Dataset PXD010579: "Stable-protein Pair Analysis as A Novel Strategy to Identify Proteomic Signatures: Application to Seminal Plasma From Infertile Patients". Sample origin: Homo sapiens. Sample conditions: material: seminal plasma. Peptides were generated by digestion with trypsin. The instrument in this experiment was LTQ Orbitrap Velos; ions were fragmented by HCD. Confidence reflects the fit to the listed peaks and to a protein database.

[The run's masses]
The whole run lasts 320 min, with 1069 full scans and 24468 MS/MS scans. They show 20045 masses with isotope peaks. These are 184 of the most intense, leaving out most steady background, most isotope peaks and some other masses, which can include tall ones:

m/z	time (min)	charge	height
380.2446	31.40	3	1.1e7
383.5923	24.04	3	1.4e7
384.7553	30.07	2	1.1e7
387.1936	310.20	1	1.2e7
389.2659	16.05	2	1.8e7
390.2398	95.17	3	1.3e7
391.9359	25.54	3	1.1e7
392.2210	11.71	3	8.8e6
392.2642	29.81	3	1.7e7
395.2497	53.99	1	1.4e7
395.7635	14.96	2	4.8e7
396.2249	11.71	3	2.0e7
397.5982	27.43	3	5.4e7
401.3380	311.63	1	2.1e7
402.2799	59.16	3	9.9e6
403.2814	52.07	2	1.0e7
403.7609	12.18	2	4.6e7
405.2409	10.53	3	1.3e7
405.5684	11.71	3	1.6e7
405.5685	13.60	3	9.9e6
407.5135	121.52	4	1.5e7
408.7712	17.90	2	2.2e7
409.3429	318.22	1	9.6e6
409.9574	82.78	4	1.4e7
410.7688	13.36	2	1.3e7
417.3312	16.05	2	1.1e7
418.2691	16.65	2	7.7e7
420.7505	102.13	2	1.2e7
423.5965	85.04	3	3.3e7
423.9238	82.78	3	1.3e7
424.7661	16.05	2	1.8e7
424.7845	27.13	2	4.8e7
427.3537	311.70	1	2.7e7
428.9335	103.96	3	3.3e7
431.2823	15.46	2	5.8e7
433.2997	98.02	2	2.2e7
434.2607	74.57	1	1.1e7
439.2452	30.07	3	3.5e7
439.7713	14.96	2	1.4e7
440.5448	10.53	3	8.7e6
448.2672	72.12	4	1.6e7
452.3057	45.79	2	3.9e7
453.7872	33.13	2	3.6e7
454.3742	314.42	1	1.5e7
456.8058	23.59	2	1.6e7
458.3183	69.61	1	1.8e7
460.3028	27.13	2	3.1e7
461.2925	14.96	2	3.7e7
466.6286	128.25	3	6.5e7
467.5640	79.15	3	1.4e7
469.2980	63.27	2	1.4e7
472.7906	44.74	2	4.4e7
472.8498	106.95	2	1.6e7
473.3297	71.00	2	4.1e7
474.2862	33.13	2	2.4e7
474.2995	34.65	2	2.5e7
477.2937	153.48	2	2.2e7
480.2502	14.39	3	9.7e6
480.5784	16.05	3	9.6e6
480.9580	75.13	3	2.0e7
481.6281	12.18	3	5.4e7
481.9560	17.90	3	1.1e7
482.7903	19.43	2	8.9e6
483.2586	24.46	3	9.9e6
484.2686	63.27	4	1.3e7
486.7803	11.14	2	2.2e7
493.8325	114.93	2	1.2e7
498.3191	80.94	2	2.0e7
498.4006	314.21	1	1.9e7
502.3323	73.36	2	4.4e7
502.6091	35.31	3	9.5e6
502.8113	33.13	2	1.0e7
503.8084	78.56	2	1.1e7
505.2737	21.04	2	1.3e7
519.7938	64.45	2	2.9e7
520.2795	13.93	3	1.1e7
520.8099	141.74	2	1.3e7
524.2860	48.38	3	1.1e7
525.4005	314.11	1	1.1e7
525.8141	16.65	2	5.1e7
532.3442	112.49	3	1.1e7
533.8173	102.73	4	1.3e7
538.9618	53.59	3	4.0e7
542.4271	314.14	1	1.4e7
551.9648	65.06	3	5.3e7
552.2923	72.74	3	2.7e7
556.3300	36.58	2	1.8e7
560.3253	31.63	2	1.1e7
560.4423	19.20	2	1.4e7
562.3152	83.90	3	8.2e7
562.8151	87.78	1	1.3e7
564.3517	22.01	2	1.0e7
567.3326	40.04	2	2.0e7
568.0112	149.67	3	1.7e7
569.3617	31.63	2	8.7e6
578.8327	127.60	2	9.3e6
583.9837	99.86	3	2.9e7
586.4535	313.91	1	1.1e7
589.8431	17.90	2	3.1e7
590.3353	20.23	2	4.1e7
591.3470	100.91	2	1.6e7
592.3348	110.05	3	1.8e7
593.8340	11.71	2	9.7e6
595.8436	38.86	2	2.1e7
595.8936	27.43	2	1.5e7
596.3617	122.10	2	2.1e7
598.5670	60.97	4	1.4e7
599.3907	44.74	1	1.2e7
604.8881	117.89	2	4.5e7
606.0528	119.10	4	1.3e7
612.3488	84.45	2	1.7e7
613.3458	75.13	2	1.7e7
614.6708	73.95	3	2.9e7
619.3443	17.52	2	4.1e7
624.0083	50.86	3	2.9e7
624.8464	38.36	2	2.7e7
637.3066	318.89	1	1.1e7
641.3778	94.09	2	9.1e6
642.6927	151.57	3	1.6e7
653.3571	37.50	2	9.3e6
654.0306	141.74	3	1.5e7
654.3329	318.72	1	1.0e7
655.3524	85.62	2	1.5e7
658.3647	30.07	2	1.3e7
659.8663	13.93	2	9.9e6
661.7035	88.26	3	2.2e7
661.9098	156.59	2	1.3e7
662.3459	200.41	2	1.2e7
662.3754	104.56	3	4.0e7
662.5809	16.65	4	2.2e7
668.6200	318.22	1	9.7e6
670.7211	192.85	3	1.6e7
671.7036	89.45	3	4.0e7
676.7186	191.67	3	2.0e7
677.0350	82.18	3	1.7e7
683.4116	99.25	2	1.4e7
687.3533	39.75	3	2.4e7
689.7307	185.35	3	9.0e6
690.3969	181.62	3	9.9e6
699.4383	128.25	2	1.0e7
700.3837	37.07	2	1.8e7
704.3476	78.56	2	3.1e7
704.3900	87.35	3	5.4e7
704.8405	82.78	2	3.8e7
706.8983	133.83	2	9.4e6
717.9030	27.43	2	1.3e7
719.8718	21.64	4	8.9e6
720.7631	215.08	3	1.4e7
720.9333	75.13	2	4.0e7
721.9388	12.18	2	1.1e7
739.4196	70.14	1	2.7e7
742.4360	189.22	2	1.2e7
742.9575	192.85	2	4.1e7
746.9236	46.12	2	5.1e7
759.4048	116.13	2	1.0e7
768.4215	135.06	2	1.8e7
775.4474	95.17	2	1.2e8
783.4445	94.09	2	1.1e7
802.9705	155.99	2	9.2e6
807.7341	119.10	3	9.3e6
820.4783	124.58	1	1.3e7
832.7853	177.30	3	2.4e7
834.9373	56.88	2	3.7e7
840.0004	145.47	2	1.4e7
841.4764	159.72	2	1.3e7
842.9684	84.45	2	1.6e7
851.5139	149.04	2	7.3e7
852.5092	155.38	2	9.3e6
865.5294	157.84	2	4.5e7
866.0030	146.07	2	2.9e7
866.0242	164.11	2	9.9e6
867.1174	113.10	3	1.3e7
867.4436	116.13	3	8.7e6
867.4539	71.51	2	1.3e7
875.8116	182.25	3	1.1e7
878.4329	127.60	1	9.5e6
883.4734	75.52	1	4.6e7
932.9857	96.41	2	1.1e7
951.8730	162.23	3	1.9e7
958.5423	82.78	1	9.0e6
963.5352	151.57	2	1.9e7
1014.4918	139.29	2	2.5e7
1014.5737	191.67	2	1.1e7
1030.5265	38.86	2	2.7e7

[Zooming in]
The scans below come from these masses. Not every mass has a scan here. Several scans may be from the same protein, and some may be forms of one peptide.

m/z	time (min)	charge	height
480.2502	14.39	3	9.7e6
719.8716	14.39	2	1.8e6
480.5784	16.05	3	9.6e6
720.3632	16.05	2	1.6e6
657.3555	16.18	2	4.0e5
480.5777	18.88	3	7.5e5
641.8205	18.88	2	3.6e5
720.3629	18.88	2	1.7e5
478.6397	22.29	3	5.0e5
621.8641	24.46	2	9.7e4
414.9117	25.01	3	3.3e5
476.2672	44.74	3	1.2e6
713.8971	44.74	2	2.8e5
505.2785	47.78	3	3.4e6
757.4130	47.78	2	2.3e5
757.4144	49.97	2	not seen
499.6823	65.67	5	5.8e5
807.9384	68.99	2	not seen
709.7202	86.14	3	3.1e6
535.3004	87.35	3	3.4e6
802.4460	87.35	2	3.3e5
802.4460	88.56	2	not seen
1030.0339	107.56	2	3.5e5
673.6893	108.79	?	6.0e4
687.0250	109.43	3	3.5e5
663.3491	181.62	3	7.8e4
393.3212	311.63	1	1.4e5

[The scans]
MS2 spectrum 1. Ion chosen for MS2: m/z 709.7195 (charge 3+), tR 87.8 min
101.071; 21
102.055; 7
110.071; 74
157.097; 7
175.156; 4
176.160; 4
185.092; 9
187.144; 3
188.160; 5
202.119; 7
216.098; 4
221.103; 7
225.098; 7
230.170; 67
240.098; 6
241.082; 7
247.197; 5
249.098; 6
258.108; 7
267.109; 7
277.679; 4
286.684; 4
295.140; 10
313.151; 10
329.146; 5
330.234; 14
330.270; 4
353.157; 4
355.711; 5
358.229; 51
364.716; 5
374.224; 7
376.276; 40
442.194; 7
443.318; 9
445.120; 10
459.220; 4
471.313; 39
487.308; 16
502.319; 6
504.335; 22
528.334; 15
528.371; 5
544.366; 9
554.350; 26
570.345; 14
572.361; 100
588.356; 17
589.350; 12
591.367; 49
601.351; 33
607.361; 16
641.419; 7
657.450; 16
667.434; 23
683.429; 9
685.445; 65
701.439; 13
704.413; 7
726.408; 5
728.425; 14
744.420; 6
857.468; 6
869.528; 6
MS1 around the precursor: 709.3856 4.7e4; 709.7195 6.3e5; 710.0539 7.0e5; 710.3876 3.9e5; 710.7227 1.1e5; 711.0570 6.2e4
Call: [+229.1629]-QITIP[+15.9949]SQEQEHSQK[+229.1629] - long shot, 30%; else [+229.1629]-QITIPSQEQEH[+15.9949]SQK[+229.1629] - long shot, 15%
Peak annotations (top candidate):
376.276,y1 +K[+229.1629]
504.335,y2 +Q
591.367,y3 +S
728.425,y4 +H
364.716,y4(2+)
857.468,y5 +E
358.229,b1 +[+229.1629]-Q
471.313,b2 +I
572.361,b3 +T
685.445,b4 +I
487.308,y2-NH3
355.711,y4-H2O(2+)
554.350,b3-H2O
667.434,b4-H2O
330.234,a1
443.318,a2
544.366,a3
657.450,a4
216.098,SQ internal
225.098,HS internal
240.098,QE-H2O internal
249.098,EH-H2O internal
258.108,QE internal
267.109,EH internal
329.146,P[+15.9949]SQ internal
353.157,HSQ internal
101.071,immonium Q
102.055,immonium E
110.071,immonium H
230.170,intact tag

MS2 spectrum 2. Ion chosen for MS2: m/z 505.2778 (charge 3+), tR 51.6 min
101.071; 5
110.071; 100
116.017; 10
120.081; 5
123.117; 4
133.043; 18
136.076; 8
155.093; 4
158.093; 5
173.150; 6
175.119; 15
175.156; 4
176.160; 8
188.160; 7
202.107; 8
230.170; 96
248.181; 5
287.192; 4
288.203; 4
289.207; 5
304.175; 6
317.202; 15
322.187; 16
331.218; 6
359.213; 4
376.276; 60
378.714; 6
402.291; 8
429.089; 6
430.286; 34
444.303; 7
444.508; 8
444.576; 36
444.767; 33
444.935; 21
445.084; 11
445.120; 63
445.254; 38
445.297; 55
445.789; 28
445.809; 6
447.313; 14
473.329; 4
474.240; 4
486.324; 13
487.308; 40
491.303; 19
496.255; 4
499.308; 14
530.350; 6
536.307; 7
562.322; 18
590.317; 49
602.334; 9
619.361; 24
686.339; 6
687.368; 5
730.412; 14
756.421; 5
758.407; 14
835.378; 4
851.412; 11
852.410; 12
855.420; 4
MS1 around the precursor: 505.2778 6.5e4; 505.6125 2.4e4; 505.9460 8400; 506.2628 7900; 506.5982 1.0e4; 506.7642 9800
Call: [+229.1629]-SLC[+57.0215]PAHQDK[+229.1629] - near certain, 99%
Peak annotations:
376.276,y1 +K[+229.1629]
491.303,y2 +D
619.361,y3 +Q
756.421,y4 +H
378.714,y4(2+)
317.202,b1 +[+229.1629]-S
430.286,b2 +L
590.317,b3 +C[+57.0215]
687.368,b4 +P
758.407,b5 +A
602.334,y3-NH3
289.207,a1
402.291,a2
562.322,a3
730.412,a5
101.071,immonium Q
110.071,immonium H
133.043,immonium C(cam)
230.170,intact tag

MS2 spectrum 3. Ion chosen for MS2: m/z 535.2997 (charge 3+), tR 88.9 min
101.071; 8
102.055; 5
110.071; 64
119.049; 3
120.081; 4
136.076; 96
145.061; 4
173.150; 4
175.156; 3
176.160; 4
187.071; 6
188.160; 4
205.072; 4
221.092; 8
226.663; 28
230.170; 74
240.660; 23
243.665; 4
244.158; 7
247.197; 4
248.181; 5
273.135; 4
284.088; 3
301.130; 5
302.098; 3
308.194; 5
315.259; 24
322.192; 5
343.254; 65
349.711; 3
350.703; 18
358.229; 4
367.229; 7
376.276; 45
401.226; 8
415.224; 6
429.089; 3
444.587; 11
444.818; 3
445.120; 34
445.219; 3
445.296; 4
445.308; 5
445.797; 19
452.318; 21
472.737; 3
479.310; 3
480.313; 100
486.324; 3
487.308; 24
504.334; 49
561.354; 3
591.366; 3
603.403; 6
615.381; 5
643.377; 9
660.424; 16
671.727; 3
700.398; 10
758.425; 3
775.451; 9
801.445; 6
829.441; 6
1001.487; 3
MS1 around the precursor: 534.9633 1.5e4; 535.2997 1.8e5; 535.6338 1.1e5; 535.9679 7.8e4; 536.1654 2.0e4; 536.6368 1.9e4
Call: [+229.1629]-LHYGEN[+0.9840]GVQK[+229.1629] - near certain, 99%
Peak annotations:
376.276,y1 +K[+229.1629]
504.334,y2 +Q
603.403,y3 +V
660.424,y4 +G
775.451,y5 +N[+0.9840]
343.254,b1 +[+229.1629]-L
480.313,b2 +H
240.660,b2(2+)
643.377,b3 +Y
322.192,b3(2+)
700.398,b4 +G
350.703,b4(2+)
829.441,b5 +E
415.224,b5(2+)
472.737,b6(2+) +N[+0.9840]
1001.487,b7 +G
486.324,y2-H2O
487.308,y2-NH3
244.158,y2-NH3(2+)
758.425,y5-NH3
315.259,a1
452.318,a2
615.381,a3
801.445,a5
187.071,GE internal
221.092,YG internal
273.135,HY-CO internal
284.088,GEN[+0.9840]-H2O internal
301.130,HY internal
302.098,GEN[+0.9840] internal
101.071,immonium Q
102.055,immonium E
110.071,immonium H
136.076,immonium Y
230.170,intact tag

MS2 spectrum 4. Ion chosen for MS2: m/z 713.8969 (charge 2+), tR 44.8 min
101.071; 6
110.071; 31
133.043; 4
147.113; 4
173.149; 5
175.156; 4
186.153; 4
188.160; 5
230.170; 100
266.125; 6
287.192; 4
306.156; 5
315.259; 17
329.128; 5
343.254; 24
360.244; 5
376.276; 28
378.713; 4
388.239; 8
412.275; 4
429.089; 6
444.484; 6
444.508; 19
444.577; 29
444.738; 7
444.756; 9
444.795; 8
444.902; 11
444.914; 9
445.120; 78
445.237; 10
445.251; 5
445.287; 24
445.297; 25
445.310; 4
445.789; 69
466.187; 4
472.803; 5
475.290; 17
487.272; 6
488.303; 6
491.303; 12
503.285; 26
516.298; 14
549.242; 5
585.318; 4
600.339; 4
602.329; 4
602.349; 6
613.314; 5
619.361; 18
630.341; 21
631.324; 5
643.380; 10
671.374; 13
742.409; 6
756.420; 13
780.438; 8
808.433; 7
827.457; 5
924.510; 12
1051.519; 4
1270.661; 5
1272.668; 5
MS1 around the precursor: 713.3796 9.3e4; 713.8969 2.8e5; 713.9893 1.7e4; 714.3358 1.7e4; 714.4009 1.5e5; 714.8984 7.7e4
Against scan 2, the neutral mass is about 87.03 Da lighter. Shared peaks include that scan's y1, y2, y3, y4 and y4(2+). Shifted by that mass: that scan's b2 to 343.254 (b1 here), b3 to 503.285 (b2 here), b4 to 600.339 (b3 here), b5 to 671.374 (b4 here).
Call: [+229.1629]-LC[+57.0215]PAHQDK[+229.1629] - near certain, 99%
Peak annotations:
376.276,y1 +K[+229.1629]
491.303,y2 +D
619.361,y3 +Q
756.420,y4 +H
378.713,y4(2+)
827.457,y5 +A
924.510,y6 +P
343.254,b1 +[+229.1629]-L
503.285,b2 +C[+57.0215]
600.339,b3 +P
671.374,b4 +A
808.433,b5 +H
1051.519,b7 +QD
602.329,y3-NH3
315.259,a1
475.290,a2
643.380,a4
780.438,a5
306.156,PAH internal
329.128,C[+57.0215]PA internal
466.187,C[+57.0215]PAH internal
549.242,PAHQD internal
101.071,immonium Q
110.071,immonium H
133.043,immonium C(cam)
230.170,intact tag

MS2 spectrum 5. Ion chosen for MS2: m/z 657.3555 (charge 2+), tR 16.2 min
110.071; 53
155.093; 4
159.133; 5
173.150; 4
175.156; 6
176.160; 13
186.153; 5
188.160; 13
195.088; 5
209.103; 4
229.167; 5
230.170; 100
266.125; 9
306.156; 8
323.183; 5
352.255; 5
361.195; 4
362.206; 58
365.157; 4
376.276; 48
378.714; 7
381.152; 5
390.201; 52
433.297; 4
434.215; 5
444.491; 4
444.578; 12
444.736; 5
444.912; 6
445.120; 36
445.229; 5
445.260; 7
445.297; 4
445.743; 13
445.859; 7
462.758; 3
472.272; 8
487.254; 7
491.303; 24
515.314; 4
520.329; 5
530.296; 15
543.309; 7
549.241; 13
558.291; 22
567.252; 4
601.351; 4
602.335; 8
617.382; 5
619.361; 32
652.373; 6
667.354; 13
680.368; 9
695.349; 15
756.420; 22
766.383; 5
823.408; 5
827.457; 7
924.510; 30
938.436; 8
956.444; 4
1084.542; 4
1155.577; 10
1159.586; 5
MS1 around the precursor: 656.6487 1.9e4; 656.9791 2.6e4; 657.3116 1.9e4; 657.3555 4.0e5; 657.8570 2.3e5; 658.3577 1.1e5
Relative to scan 4, the neutral mass is about 113.08 Da lighter. The peaks in common include that scan's y1, y2, y3, y4, y4(2+), y5 and y6. Shifted by that mass: scan 4's b2 to 390.201 (b1 here), b3 to 487.254 (b2 here), b4 to 558.291 (b3 here), b5 to 695.349 (b4 here), b7 to 938.436 (b6 here).
Call: [+229.1629]-C[+57.0215]PAHQDK[+229.1629] - near certain, 99%
Peak annotations:
376.276,y1 +K[+229.1629]
491.303,y2 +D
619.361,y3 +Q
756.420,y4 +H
378.714,y4(2+)
827.457,y5 +A
924.510,y6 +P
462.758,y6(2+)
390.201,b1 +[+229.1629]-C[+57.0215]
487.254,b2 +P
558.291,b3 +A
695.349,b4 +H
823.408,b5 +Q
938.436,b6 +D
601.351,y3-H2O
602.335,y3-NH3
362.206,a1
530.296,a3
667.354,a4
209.103,AH internal
266.125,HQ internal
306.156,PAH internal
381.152,HQD internal
434.215,PAHQ internal
549.241,PAHQD internal
110.071,immonium H
230.170,intact tag

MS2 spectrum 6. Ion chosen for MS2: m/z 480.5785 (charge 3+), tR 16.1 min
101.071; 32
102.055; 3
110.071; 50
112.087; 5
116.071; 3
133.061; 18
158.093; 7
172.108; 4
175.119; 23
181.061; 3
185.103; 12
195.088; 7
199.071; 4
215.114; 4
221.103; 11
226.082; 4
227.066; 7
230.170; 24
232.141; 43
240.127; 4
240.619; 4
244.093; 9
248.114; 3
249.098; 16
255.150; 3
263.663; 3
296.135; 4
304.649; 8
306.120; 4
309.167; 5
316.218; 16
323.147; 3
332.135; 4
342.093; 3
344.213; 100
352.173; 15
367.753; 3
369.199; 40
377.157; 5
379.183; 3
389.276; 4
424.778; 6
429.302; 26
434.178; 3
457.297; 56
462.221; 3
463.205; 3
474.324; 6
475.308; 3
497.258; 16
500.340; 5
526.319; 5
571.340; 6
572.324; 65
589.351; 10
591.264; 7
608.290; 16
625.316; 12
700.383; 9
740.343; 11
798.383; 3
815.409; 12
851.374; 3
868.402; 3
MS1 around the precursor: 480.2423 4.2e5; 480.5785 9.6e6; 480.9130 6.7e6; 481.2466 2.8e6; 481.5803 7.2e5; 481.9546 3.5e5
Call: [+229.1629]-NLN[+0.9840]QDQQHGR - near certain, 99%
Peak annotations:
175.119,y1 +R
232.141,y2 +G
369.199,y3 +H
185.103,y3(2+)
497.258,y4 +Q
625.316,y5 +Q
740.343,y6 +D
868.402,y7 +Q
344.213,b1 +[+229.1629]-N
457.297,b2 +L
572.324,b3 +N[+0.9840]
700.383,b4 +Q
815.409,b5 +D
158.093,y1-NH3
215.114,y2-NH3
352.173,y3-NH3
240.619,y4-NH3(2+)
608.290,y5-NH3
304.649,y5-NH3(2+)
851.374,y7-NH3
798.383,b5-NH3
316.218,a1
429.302,a2
195.088,HG internal
244.093,N[+0.9840]Q internal
323.147,QHG internal
101.071,immonium Q
110.071,immonium H
112.087,immonium R-NH3
230.170,intact tag

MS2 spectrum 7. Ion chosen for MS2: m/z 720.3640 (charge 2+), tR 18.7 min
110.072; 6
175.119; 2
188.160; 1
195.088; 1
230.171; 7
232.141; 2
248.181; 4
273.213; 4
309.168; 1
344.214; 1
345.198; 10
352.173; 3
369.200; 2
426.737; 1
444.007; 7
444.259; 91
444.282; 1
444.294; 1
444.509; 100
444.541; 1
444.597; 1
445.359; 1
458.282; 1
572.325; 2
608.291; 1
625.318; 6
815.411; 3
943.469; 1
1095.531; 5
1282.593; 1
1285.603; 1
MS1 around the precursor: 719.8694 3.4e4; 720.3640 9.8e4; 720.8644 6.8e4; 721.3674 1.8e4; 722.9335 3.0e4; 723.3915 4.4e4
The same neutral mass as scan 6, at another charge, but 3 min later. A modification may sit on another residue here, which would move the fragments between the two sites. The peaks in common include scan 6's b3, b5, y1, y2, y3 and y5.
Call: [+229.1629]-N[+0.9840]LNQDQQHGR - near certain, 99%
Peak annotations:
175.119,y1 +R
232.141,y2 +G
369.200,y3 +H
625.318,y5 +QQ
1095.531,y9
345.198,b1 +[+229.1629]-N[+0.9840]
458.282,b2 +L
572.325,b3 +N
815.411,b5 +QD
943.469,b6 +Q
352.173,y3-NH3
608.291,y5-NH3
110.072,immonium H
230.171,intact tag

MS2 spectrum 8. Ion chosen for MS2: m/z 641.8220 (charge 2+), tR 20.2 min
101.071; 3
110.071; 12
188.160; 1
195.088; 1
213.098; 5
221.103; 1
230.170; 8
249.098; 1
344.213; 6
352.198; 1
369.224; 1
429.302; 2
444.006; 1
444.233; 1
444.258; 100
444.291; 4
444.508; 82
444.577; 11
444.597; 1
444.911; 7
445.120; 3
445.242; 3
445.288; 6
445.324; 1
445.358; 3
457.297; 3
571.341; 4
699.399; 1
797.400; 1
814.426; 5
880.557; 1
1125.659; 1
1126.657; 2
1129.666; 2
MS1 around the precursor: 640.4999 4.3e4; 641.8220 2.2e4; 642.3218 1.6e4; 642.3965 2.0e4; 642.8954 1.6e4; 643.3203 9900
Call: [+229.1629]-NLNQDQQHG - very likely, 90%
Peak annotations:
213.098,y2 +HG
344.213,b1 +[+229.1629]-N
457.297,b2 +L
571.341,b3 +N
699.399,b4 +Q
814.426,b5 +D
195.088,y2-H2O
797.400,b5-NH3
429.302,a2
101.071,immonium Q
110.071,immonium H
230.170,intact tag

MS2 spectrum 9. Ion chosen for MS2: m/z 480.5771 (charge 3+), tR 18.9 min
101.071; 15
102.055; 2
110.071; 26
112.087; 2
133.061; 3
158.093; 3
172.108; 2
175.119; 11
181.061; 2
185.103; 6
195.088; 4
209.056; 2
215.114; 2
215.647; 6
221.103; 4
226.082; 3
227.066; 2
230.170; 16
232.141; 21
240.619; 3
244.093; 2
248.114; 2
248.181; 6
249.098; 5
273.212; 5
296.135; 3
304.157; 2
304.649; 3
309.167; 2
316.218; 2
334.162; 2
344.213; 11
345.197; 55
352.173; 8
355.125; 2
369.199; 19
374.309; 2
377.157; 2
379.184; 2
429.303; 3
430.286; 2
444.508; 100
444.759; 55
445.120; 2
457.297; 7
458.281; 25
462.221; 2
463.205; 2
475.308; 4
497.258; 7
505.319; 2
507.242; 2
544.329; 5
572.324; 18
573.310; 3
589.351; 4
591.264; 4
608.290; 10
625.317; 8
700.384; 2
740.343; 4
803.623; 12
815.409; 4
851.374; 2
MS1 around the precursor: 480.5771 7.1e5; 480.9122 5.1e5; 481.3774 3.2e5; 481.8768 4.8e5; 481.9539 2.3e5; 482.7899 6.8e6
Same neutral mass as scan 7, at another charge and at about the same time. Shared peaks include that scan's b1, b2, b3, b5, y1, y2, y3 and y5.
Call: [+229.1629]-N[+0.9840]LNQDQQHGR - likely, 75%; else [+229.1629]-NLN[+0.9840]QDQQHGR - long shot, 20%
Peak annotations (top candidate):
175.119,y1 +R
232.141,y2 +G
369.199,y3 +H
185.103,y3(2+)
497.258,y4 +Q
625.317,y5 +Q
740.343,y6 +D
345.197,b1 +[+229.1629]-N[+0.9840]
458.281,b2 +L
572.324,b3 +N
700.384,b4 +Q
815.409,b5 +D
158.093,y1-NH3
215.114,y2-NH3
352.173,y3-NH3
240.619,y4-NH3(2+)
608.290,y5-NH3
304.649,y5-NH3(2+)
851.374,y7-NH3
430.286,a2
544.329,a3
195.088,HG internal
244.093,QD internal
101.071,immonium Q
110.071,immonium H
112.087,immonium R-NH3
230.170,intact tag

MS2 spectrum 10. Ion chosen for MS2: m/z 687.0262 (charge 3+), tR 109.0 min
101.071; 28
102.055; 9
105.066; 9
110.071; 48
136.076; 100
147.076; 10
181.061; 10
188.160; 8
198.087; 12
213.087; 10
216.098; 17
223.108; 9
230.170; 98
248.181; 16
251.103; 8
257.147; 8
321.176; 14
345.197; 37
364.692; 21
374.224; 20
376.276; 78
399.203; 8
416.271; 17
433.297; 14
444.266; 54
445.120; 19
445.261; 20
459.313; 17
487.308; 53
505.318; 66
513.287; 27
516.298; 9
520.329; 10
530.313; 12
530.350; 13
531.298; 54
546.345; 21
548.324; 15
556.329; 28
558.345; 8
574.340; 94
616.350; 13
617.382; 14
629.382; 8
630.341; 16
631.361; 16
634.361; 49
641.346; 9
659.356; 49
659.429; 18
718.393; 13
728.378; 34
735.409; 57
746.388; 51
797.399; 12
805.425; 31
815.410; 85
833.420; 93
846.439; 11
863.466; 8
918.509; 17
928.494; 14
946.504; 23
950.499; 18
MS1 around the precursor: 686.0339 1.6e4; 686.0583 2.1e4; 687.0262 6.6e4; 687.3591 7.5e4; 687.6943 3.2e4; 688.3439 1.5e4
Call: [+229.1629]-DVSQSSIYSQTEEK[+229.1629] - near certain, 99%
Peak annotations:
376.276,y1 +K[+229.1629]
505.318,y2 +E
634.361,y3 +E
735.409,y4 +T
863.466,y5 +Q
950.499,y6 +S
345.197,b1 +[+229.1629]-D
444.266,b2 +V
531.298,b3 +S
659.356,b4 +Q
746.388,b5 +S
833.420,b6 +S
946.504,b7 +I
487.308,y2-H2O
616.350,y3-H2O
846.439,y5-NH3
513.287,b3-H2O
641.346,b4-H2O
728.378,b5-H2O
815.410,b6-H2O
928.494,b7-H2O
416.271,a2
631.361,a4
718.393,a5
805.425,a6
918.509,a7
198.087,SQ-H2O internal
216.098,SQ internal
223.108,YS-CO internal
251.103,YS internal
101.071,immonium Q
102.055,immonium E
136.076,immonium Y
230.170,intact tag

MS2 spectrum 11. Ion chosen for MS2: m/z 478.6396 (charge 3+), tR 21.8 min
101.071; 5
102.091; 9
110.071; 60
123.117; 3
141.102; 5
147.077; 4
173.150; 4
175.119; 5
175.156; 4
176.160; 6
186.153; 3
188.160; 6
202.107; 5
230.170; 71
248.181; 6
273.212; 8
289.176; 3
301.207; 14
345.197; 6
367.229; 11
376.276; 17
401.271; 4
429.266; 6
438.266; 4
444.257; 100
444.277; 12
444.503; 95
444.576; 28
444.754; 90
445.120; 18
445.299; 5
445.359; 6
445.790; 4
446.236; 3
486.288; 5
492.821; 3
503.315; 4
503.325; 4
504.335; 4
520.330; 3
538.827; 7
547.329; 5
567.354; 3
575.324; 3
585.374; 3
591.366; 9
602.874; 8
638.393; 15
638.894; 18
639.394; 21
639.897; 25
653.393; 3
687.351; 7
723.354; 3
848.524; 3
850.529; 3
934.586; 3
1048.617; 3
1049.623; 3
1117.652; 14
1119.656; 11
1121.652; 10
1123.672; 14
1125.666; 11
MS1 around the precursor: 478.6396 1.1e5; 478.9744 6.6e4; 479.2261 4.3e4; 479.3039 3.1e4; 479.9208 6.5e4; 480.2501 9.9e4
Call: [+229.1629]-AQGK[+229.1629]SQK[+229.1629] - very likely, 90%
Peak annotations:
376.276,y1 +K[+229.1629]
504.335,y2 +Q
591.366,y3 +S
503.325,y5(2+) +GK[+229.1629]
567.354,y6(2+) +Q
301.207,b1 +[+229.1629]-A
429.266,b2 +Q
486.288,b3 +G
273.212,a1
401.271,a2
101.071,immonium Q
230.170,intact tag

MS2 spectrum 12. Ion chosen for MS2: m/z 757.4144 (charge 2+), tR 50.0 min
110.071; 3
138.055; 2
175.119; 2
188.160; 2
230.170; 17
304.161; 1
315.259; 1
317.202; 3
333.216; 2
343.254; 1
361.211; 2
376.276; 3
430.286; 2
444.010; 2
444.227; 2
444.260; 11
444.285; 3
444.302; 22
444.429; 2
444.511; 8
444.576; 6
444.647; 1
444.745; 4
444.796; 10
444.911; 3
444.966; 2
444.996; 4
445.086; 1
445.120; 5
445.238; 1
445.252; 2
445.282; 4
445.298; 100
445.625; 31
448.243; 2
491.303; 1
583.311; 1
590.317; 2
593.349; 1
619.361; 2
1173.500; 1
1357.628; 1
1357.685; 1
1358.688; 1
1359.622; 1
The same neutral mass as scan 2, in a different charge state, but 2 min earlier. The peaks in common include scan 2's b1, b2, b3, y1, y2 and y3.
Call: [+229.1629]-SLC[+57.0215]PAHQDK[+229.1629] - likely, 70%
Peak annotations:
376.276,y1 +K[+229.1629]
491.303,y2 +D
619.361,y3 +Q
317.202,b1 +[+229.1629]-S
430.286,b2 +L
590.317,b3 +C[+57.0215]
110.071,immonium H
230.170,intact tag

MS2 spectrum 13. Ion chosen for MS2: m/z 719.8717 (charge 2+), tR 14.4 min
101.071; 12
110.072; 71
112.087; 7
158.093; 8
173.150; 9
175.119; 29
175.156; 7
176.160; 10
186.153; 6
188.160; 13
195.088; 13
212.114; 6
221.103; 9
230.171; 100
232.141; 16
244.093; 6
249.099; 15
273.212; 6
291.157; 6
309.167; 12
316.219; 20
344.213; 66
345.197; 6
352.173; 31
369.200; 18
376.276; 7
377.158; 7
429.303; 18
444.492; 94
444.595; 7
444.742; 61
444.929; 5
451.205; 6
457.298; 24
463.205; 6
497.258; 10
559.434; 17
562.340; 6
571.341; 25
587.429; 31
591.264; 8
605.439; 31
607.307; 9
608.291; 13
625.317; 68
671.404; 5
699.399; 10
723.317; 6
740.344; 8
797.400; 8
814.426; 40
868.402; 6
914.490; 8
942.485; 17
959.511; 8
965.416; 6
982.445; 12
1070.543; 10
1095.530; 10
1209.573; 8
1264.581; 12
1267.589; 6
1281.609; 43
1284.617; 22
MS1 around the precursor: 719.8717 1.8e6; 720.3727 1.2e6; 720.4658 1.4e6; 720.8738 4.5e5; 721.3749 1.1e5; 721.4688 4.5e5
Relative to scan 7, the neutral mass is about 0.98 Da lighter. Recurring here: scan 7's y1, y2, y3, y5 and y9. Moved by the same mass: that scan's b1 to 344.213, b2 to 457.298, b3 to 571.341, b5 to 814.426, b6 to 942.485.
Call: [+229.1629]-NLNQDQQHGR - near certain, 99%
Peak annotations:
175.119,y1 +R
232.141,y2 +G
369.200,y3 +H
497.258,y4 +Q
625.317,y5 +Q
740.344,y6 +D
868.402,y7 +Q
982.445,y8 +N
1095.530,y9 +L
344.213,b1 +[+229.1629]-N
457.298,b2 +L
571.341,b3 +N
699.399,b4 +Q
814.426,b5 +D
942.485,b6 +Q
1070.543,b7 +Q
158.093,y1-NH3
352.173,y3-NH3
608.291,y5-NH3
723.317,y6-NH3
965.416,y8-NH3
797.400,b5-NH3
316.219,a1
429.303,a2
671.404,a4
914.490,a6
195.088,HG internal
244.093,QD internal
451.205,QQHG internal
101.071,immonium Q
110.072,immonium H
112.087,immonium R-NH3
230.171,intact tag

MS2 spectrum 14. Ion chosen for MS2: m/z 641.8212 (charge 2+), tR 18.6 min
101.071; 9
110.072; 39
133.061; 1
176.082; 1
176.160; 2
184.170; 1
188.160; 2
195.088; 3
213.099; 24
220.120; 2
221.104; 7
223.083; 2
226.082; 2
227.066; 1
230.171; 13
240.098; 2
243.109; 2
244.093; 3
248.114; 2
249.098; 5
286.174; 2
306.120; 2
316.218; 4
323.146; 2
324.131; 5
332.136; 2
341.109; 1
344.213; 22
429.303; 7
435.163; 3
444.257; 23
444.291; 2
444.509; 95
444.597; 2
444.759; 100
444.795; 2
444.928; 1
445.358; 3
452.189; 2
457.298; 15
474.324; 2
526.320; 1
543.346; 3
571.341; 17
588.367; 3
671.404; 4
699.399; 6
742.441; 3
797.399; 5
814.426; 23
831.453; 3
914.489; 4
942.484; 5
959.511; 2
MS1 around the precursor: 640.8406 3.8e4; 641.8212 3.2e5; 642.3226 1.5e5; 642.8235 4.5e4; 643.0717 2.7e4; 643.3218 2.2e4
The same precursor as scan 8, but 2 min earlier. Shared peaks include scan 8's b1, b2, b3, b4, b5 and y2.
Call: [+229.1629]-NLNQDQQHG - near certain, 99%
Peak annotations:
213.099,y2 +HG
344.213,b1 +[+229.1629]-N
457.298,b2 +L
571.341,b3 +N
699.399,b4 +Q
814.426,b5 +D
942.484,b6 +Q
195.088,y2-H2O
323.146,y3-H2O
324.131,y3-NH3
452.189,y4-NH3
797.399,b5-NH3
316.218,a1
429.303,a2
543.346,a3
671.404,a4
914.489,a6
101.071,immonium Q
110.072,immonium H
230.171,intact tag

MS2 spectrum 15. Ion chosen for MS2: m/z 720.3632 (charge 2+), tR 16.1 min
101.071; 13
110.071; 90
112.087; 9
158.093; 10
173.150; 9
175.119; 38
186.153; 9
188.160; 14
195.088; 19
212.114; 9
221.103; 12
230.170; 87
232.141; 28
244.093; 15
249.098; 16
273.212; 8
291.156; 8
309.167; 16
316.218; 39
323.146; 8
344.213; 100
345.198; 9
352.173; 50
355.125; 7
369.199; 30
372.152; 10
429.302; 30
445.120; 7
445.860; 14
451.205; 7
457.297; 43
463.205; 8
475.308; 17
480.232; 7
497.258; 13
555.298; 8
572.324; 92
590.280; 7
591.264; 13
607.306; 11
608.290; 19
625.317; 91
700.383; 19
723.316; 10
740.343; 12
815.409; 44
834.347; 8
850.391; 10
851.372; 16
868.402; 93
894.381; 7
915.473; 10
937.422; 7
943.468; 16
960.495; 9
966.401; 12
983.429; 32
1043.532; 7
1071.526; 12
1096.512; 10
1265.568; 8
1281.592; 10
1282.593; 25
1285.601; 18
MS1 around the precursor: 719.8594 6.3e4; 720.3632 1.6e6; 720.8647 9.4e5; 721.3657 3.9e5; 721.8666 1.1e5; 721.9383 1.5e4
Same precursor as scan 7, but 3 min earlier. A modification may sit on another residue here, which would move the fragments between the two sites. Shared peaks include that scan's b3, b5, b6, y1, y2, y3 and y5.
Call: [+229.1629]-NLN[+0.9840]QDQQHGR - near certain, 99%
Peak annotations:
175.119,y1 +R
232.141,y2 +G
369.199,y3 +H
497.258,y4 +Q
625.317,y5 +Q
740.343,y6 +D
868.402,y7 +Q
983.429,y8 +N[+0.9840]
1096.512,y9 +L
344.213,b1 +[+229.1629]-N
457.297,b2 +L
572.324,b3 +N[+0.9840]
700.383,b4 +Q
815.409,b5 +D
943.468,b6 +Q
1071.526,b7 +Q
158.093,y1-NH3
352.173,y3-NH3
480.232,y4-NH3
608.290,y5-NH3
723.316,y6-NH3
850.391,y7-H2O
851.372,y7-NH3
966.401,y8-NH3
555.298,b3-NH3
316.218,a1
429.302,a2
915.473,a6
1043.532,a7
195.088,HG internal
244.093,N[+0.9840]Q internal
323.146,QHG internal
372.152,QDQ internal
451.205,QQHG internal
101.071,immonium Q
110.071,immonium H
112.087,immonium R-NH3
230.170,intact tag

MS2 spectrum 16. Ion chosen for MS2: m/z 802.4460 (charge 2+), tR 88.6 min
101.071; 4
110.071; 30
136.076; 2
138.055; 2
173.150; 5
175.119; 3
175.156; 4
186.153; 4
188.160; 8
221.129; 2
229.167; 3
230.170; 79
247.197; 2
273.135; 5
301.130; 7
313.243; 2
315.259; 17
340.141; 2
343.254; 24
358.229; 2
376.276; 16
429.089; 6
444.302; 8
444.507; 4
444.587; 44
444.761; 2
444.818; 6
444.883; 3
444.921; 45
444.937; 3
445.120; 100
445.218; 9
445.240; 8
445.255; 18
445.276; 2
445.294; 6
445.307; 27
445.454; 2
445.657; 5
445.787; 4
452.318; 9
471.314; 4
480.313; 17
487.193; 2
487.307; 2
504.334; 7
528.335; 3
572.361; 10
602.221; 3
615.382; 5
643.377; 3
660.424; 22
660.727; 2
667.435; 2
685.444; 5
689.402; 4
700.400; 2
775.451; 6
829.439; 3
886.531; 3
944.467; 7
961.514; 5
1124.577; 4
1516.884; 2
The same neutral mass as scan 3, at another charge and at about the same time. Shared peaks include scan 3's b2, b3, b4, b5, y1, y2, y4 and y5.
Call: [+229.1629]-LHYGEN[+0.9840]GVQK[+229.1629] - near certain, 99%
Peak annotations:
376.276,y1 +K[+229.1629]
504.334,y2 +Q
660.424,y4 +GV
775.451,y5 +N[+0.9840]
961.514,y7 +GE
1124.577,y8 +Y
343.254,b1 +[+229.1629]-L
480.313,b2 +H
643.377,b3 +Y
700.400,b4 +G
829.439,b5 +E
944.467,b6 +N[+0.9840]
487.307,y2-NH3
315.259,a1
452.318,a2
615.382,a3
487.193,HYGE internal
101.071,immonium Q
110.071,immonium H
136.076,immonium Y
230.170,intact tag

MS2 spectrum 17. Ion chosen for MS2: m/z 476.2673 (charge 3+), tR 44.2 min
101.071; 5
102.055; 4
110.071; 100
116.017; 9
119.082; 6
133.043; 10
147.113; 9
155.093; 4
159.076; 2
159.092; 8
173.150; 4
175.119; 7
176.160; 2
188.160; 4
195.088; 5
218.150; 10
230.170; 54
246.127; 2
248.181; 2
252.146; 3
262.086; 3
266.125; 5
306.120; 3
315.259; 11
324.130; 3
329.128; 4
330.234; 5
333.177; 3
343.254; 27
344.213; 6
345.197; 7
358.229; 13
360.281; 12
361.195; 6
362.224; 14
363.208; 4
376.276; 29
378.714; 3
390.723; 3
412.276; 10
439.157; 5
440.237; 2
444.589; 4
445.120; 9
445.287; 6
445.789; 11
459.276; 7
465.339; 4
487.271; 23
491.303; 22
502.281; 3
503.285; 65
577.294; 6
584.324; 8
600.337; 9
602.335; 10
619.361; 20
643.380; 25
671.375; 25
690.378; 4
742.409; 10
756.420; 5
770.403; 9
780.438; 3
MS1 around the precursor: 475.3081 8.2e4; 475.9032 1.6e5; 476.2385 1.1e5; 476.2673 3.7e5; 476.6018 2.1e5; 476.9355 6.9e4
The same neutral mass as scan 4, at another charge. Shared peaks include scan 4's b2, b3, b4, y1, y2, y3, y4 and y4(2+).
Call: [+229.1629]-LC[+57.0215]PAHQDK[+229.1629] - near certain, 99%
Peak annotations:
376.276,y1 +K[+229.1629]
491.303,y2 +D
619.361,y3 +Q
756.420,y4 +H
378.714,y4(2+)
343.254,b1 +[+229.1629]-L
503.285,b2 +C[+57.0215]
600.337,b3 +P
671.375,b4 +A
602.335,y3-NH3
315.259,a1
643.380,a4
266.125,HQ internal
329.128,C[+57.0215]PA internal
101.071,immonium Q
110.071,immonium H
133.043,immonium C(cam)
230.170,intact tag

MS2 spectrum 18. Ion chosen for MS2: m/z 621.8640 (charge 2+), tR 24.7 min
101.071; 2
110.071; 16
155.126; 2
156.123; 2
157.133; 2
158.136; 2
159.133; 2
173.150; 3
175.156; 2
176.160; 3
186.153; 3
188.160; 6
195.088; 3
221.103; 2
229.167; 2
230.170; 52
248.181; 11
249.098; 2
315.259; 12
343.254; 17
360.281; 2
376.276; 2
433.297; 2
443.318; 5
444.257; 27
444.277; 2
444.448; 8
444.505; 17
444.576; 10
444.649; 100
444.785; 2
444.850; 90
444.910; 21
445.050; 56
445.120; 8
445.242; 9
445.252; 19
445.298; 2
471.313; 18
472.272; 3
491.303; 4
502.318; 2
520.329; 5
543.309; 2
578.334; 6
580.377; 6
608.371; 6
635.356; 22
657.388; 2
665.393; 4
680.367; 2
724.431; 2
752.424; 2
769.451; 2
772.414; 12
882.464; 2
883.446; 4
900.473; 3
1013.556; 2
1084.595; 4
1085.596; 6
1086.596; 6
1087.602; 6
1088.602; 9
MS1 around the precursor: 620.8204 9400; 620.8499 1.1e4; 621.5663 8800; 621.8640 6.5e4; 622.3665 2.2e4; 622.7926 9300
Call: [+229.1629]-LQHGSK[+229.1629]D - near certain, 98%
Peak annotations:
491.303,y2 +K[+229.1629]D
578.334,y3 +S
635.356,y4 +G
772.414,y5 +H
900.473,y6 +Q
343.254,b1 +[+229.1629]-L
471.313,b2 +Q
608.371,b3 +H
665.393,b4 +G
752.424,b5 +S
882.464,y6-H2O
883.446,y6-NH3
315.259,a1
443.318,a2
580.377,a3
724.431,a5
502.318,GSK[+229.1629] internal
101.071,immonium Q
110.071,immonium H
230.170,intact tag

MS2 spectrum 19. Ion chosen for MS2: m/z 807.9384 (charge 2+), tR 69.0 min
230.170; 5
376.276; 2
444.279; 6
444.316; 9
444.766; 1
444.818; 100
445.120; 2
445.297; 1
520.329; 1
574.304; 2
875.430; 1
Call: [+229.1629]-TSLC[+57.0215]PAHQDK[+229.1629] - toss-up, 60%
Peak annotations:
376.276,y1 +K[+229.1629]
230.170,intact tag

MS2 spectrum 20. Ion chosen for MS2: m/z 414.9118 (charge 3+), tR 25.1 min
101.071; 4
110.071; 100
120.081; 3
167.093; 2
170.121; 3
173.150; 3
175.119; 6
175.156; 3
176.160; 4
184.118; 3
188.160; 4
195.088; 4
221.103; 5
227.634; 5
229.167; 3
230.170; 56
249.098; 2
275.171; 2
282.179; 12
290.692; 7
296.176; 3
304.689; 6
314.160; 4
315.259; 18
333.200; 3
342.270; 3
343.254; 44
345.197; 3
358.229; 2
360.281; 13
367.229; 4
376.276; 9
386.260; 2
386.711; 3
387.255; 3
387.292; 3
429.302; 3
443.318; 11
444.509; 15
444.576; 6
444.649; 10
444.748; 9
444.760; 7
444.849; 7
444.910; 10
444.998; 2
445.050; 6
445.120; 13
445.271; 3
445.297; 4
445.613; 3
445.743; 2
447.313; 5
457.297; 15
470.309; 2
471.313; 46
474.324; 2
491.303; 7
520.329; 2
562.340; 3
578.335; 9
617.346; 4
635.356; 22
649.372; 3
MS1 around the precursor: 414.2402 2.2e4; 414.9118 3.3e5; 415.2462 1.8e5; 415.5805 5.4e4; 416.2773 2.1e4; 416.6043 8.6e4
The same neutral mass as scan 18, in a different charge state and at about the same time. The peaks in common include that scan's b1, b2, y2, y3 and y4.
Call: [+229.1629]-LQHGSK[+229.1629]D - very likely, 95%
Peak annotations:
491.303,y2 +K[+229.1629]D
578.335,y3 +S
635.356,y4 +G
386.711,y5(2+) +H
343.254,b1 +[+229.1629]-L
471.313,b2 +Q
304.689,b3(2+) +H
333.200,b4(2+) +G
617.346,y4-H2O
296.176,b3-NH3(2+)
315.259,a1
443.318,a2
167.093,HG-CO internal
195.088,HG internal
445.297,SK[+229.1629] internal
101.071,immonium Q
110.071,immonium H
230.170,intact tag

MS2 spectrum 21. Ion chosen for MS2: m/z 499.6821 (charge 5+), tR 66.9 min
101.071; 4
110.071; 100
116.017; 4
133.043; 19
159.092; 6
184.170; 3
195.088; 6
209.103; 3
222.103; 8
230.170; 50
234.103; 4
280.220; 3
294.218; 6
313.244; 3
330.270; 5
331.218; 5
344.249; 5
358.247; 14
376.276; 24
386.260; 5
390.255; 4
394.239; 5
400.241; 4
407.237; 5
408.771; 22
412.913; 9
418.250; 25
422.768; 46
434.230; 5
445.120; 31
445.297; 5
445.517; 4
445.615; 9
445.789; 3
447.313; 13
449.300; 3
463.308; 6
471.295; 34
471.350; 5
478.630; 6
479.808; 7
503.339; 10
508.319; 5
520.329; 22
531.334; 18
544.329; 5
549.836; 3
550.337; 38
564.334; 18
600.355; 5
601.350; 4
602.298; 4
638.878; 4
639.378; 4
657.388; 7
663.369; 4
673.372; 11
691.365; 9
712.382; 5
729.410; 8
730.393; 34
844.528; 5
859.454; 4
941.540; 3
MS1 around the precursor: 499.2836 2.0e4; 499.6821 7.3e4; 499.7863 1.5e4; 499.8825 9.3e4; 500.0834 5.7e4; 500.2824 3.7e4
Call: [+229.1629]-TSLC[+57.0215]PAHQDK[+229.1629]LQHGSK[+229.1629] - near certain, 99%
Peak annotations:
376.276,y1 +K[+229.1629]
463.308,y2 +S
520.329,y3 +G
657.388,y4 +H
331.218,b1 +[+229.1629]-T
418.250,b2 +S
531.334,b3 +L
691.365,b4 +C[+57.0215]
859.454,b6 +PA
445.297,y2-H2O
639.378,y4-H2O
400.241,b2-H2O
390.255,a2
503.339,a3
663.369,a4
601.350,QDK[+229.1629] internal
101.071,immonium Q
110.071,immonium H
133.043,immonium C(cam)
230.170,intact tag

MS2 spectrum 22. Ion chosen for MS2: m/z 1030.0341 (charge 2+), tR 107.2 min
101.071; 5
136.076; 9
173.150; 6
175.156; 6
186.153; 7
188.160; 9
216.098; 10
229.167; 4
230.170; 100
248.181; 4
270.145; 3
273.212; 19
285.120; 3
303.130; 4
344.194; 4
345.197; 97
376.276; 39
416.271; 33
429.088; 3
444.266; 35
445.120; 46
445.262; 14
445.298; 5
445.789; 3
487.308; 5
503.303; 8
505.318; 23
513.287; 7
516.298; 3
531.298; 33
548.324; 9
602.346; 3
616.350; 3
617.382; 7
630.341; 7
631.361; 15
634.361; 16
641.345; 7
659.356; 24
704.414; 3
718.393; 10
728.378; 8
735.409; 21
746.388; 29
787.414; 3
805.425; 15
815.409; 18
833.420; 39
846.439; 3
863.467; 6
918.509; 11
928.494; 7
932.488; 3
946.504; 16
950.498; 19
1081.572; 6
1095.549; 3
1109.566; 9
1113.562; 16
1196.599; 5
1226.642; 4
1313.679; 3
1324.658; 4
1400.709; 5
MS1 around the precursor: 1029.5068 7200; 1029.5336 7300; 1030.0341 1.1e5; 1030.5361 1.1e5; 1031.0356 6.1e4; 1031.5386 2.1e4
The same neutral mass as scan 10, at another charge, but 2 min earlier. The peaks in common include scan 10's b6, b7, y1, y2, y3, y4, y5 and y6.
Call: [+229.1629]-DVSQSSIYSQTEEK[+229.1629] - near certain, 99%
Peak annotations:
376.276,y1 +K[+229.1629]
505.318,y2 +E
634.361,y3 +E
735.409,y4 +T
863.467,y5 +Q
950.498,y6 +S
1113.562,y7 +Y
1226.642,y8 +I
1313.679,y9 +S
1400.709,y10 +S
345.197,b1 +[+229.1629]-D
444.266,b2 +V
531.298,b3 +S
659.356,b4 +Q
746.388,b5 +S
833.420,b6 +S
946.504,b7 +I
1109.566,b8 +Y
1196.599,b9 +S
1324.658,b10 +Q
487.308,y2-H2O
616.350,y3-H2O
846.439,y5-NH3
932.488,y6-H2O
1095.549,y7-H2O
513.287,b3-H2O
641.345,b4-H2O
728.378,b5-H2O
815.409,b6-H2O
928.494,b7-H2O
416.271,a2
503.303,a3
631.361,a4
718.393,a5
805.425,a6
918.509,a7
1081.572,a8
216.098,SQ internal
285.120,SQS-H2O internal
303.130,SQS internal
101.071,immonium Q
136.076,immonium Y
230.170,intact tag

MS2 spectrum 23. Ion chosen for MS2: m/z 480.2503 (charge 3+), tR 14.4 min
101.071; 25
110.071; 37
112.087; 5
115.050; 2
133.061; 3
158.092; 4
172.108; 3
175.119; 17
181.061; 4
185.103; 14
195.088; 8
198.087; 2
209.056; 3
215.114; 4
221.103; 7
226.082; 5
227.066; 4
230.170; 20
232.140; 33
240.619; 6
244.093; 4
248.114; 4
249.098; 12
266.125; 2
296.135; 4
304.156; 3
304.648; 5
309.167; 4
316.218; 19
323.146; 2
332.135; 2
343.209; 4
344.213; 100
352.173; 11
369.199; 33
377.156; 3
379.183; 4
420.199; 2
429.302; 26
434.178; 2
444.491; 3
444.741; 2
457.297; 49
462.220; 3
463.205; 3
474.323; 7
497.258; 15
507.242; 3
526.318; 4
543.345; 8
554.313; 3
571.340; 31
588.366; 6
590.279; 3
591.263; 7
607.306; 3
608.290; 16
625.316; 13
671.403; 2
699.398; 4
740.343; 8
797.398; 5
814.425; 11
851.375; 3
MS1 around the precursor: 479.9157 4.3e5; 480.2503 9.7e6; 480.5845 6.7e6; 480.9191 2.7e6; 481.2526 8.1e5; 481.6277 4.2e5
Same neutral mass as scan 13, in a different charge state and at about the same time. Shared peaks include that scan's b4, b5, y1, y2, y3, y4, y5 and y6.
Call: [+229.1629]-NLNQDQQHGR - near certain, 99%
Peak annotations:
175.119,y1 +R
232.140,y2 +G
369.199,y3 +H
185.103,y3(2+)
497.258,y4 +Q
625.316,y5 +Q
740.343,y6 +D
344.213,b1 +[+229.1629]-N
457.297,b2 +L
571.340,b3 +N
699.398,b4 +Q
814.425,b5 +D
158.092,y1-NH3
215.114,y2-NH3
352.173,y3-NH3
240.619,y4-NH3(2+)
608.290,y5-NH3
304.648,y5-NH3(2+)
851.375,y7-NH3
554.313,b3-NH3
797.398,b5-NH3
316.218,a1
429.302,a2
543.345,a3
671.403,a4
195.088,HG internal
244.093,QD internal
266.125,QH internal
323.146,QHG internal
101.071,immonium Q
110.071,immonium H
112.087,immonium R-NH3
230.170,intact tag

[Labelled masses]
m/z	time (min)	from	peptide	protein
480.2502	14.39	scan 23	[+229.1629]-NLNQDQQHGR	SEMG1
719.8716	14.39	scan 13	[+229.1629]-NLNQDQQHGR	SEMG1
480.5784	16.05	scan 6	[+229.1629]-NLN[+0.9840]QDQQHGR	SEMG1
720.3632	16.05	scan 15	[+229.1629]-NLN[+0.9840]QDQQHGR	SEMG1
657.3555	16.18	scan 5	[+229.1629]-C[+57.0215]PAHQDK[+229.1629]	SEMG1
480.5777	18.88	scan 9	[+229.1629]-N[+0.9840]LNQDQQHGR (site uncertain)	SEMG1
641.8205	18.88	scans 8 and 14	[+229.1629]-NLNQDQQHG	SEMG1
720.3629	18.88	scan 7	[+229.1629]-N[+0.9840]LNQDQQHGR	SEMG1
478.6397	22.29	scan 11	[+229.1629]-AQGK[+229.1629]SQK[+229.1629]	SEMG1
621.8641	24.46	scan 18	[+229.1629]-LQHGSK[+229.1629]D	SEMG1
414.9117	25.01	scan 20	[+229.1629]-LQHGSK[+229.1629]D	SEMG1
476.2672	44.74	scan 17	[+229.1629]-LC[+57.0215]PAHQDK[+229.1629]	SEMG1
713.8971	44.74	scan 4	[+229.1629]-LC[+57.0215]PAHQDK[+229.1629]	SEMG1
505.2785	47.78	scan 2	[+229.1629]-SLC[+57.0215]PAHQDK[+229.1629]	SEMG1
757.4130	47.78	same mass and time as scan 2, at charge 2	[+229.1629]-SLC[+57.0215]PAHQDK[+229.1629]	SEMG1
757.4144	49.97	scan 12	[+229.1629]-SLC[+57.0215]PAHQDK[+229.1629] (uncertain)	SEMG1, if the peptide is right
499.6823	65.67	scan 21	[+229.1629]-TSLC[+57.0215]PAHQDK[+229.1629]LQHGSK[+229.1629]	SEMG1
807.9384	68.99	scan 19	[+229.1629]-TSLC[+57.0215]PAHQDK[+229.1629] (uncertain)	SEMG1, if the peptide is right
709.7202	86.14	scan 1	[+229.1629]-QITIP[+15.9949]SQEQEHSQK[+229.1629] (only a guess)	SEMG1, if the peptide is right
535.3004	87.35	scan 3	[+229.1629]-LHYGEN[+0.9840]GVQK[+229.1629]	SEMG1
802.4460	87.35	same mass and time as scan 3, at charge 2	[+229.1629]-LHYGEN[+0.9840]GVQK[+229.1629]	SEMG1
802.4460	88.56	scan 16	[+229.1629]-LHYGEN[+0.9840]GVQK[+229.1629]	SEMG1
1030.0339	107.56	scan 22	[+229.1629]-DVSQSSIYSQTEEK[+229.1629]	SEMG1
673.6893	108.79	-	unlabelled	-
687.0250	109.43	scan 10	[+229.1629]-DVSQSSIYSQTEEK[+229.1629]	SEMG1
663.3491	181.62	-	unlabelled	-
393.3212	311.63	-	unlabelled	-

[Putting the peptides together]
- Scans 2, 3, 4, 5, 6, 7, 8, 9, 10, 11, 13, 14, 15, 16, 17, 18, 20, 21, 22 and 23: 10 peptides of Semenogelin-1 (SEMG1, P04279). These scans cover residues 236-252, 272-281 and 298-328 of its 462 residues. Scans 1, 12 and 19 may belong here too.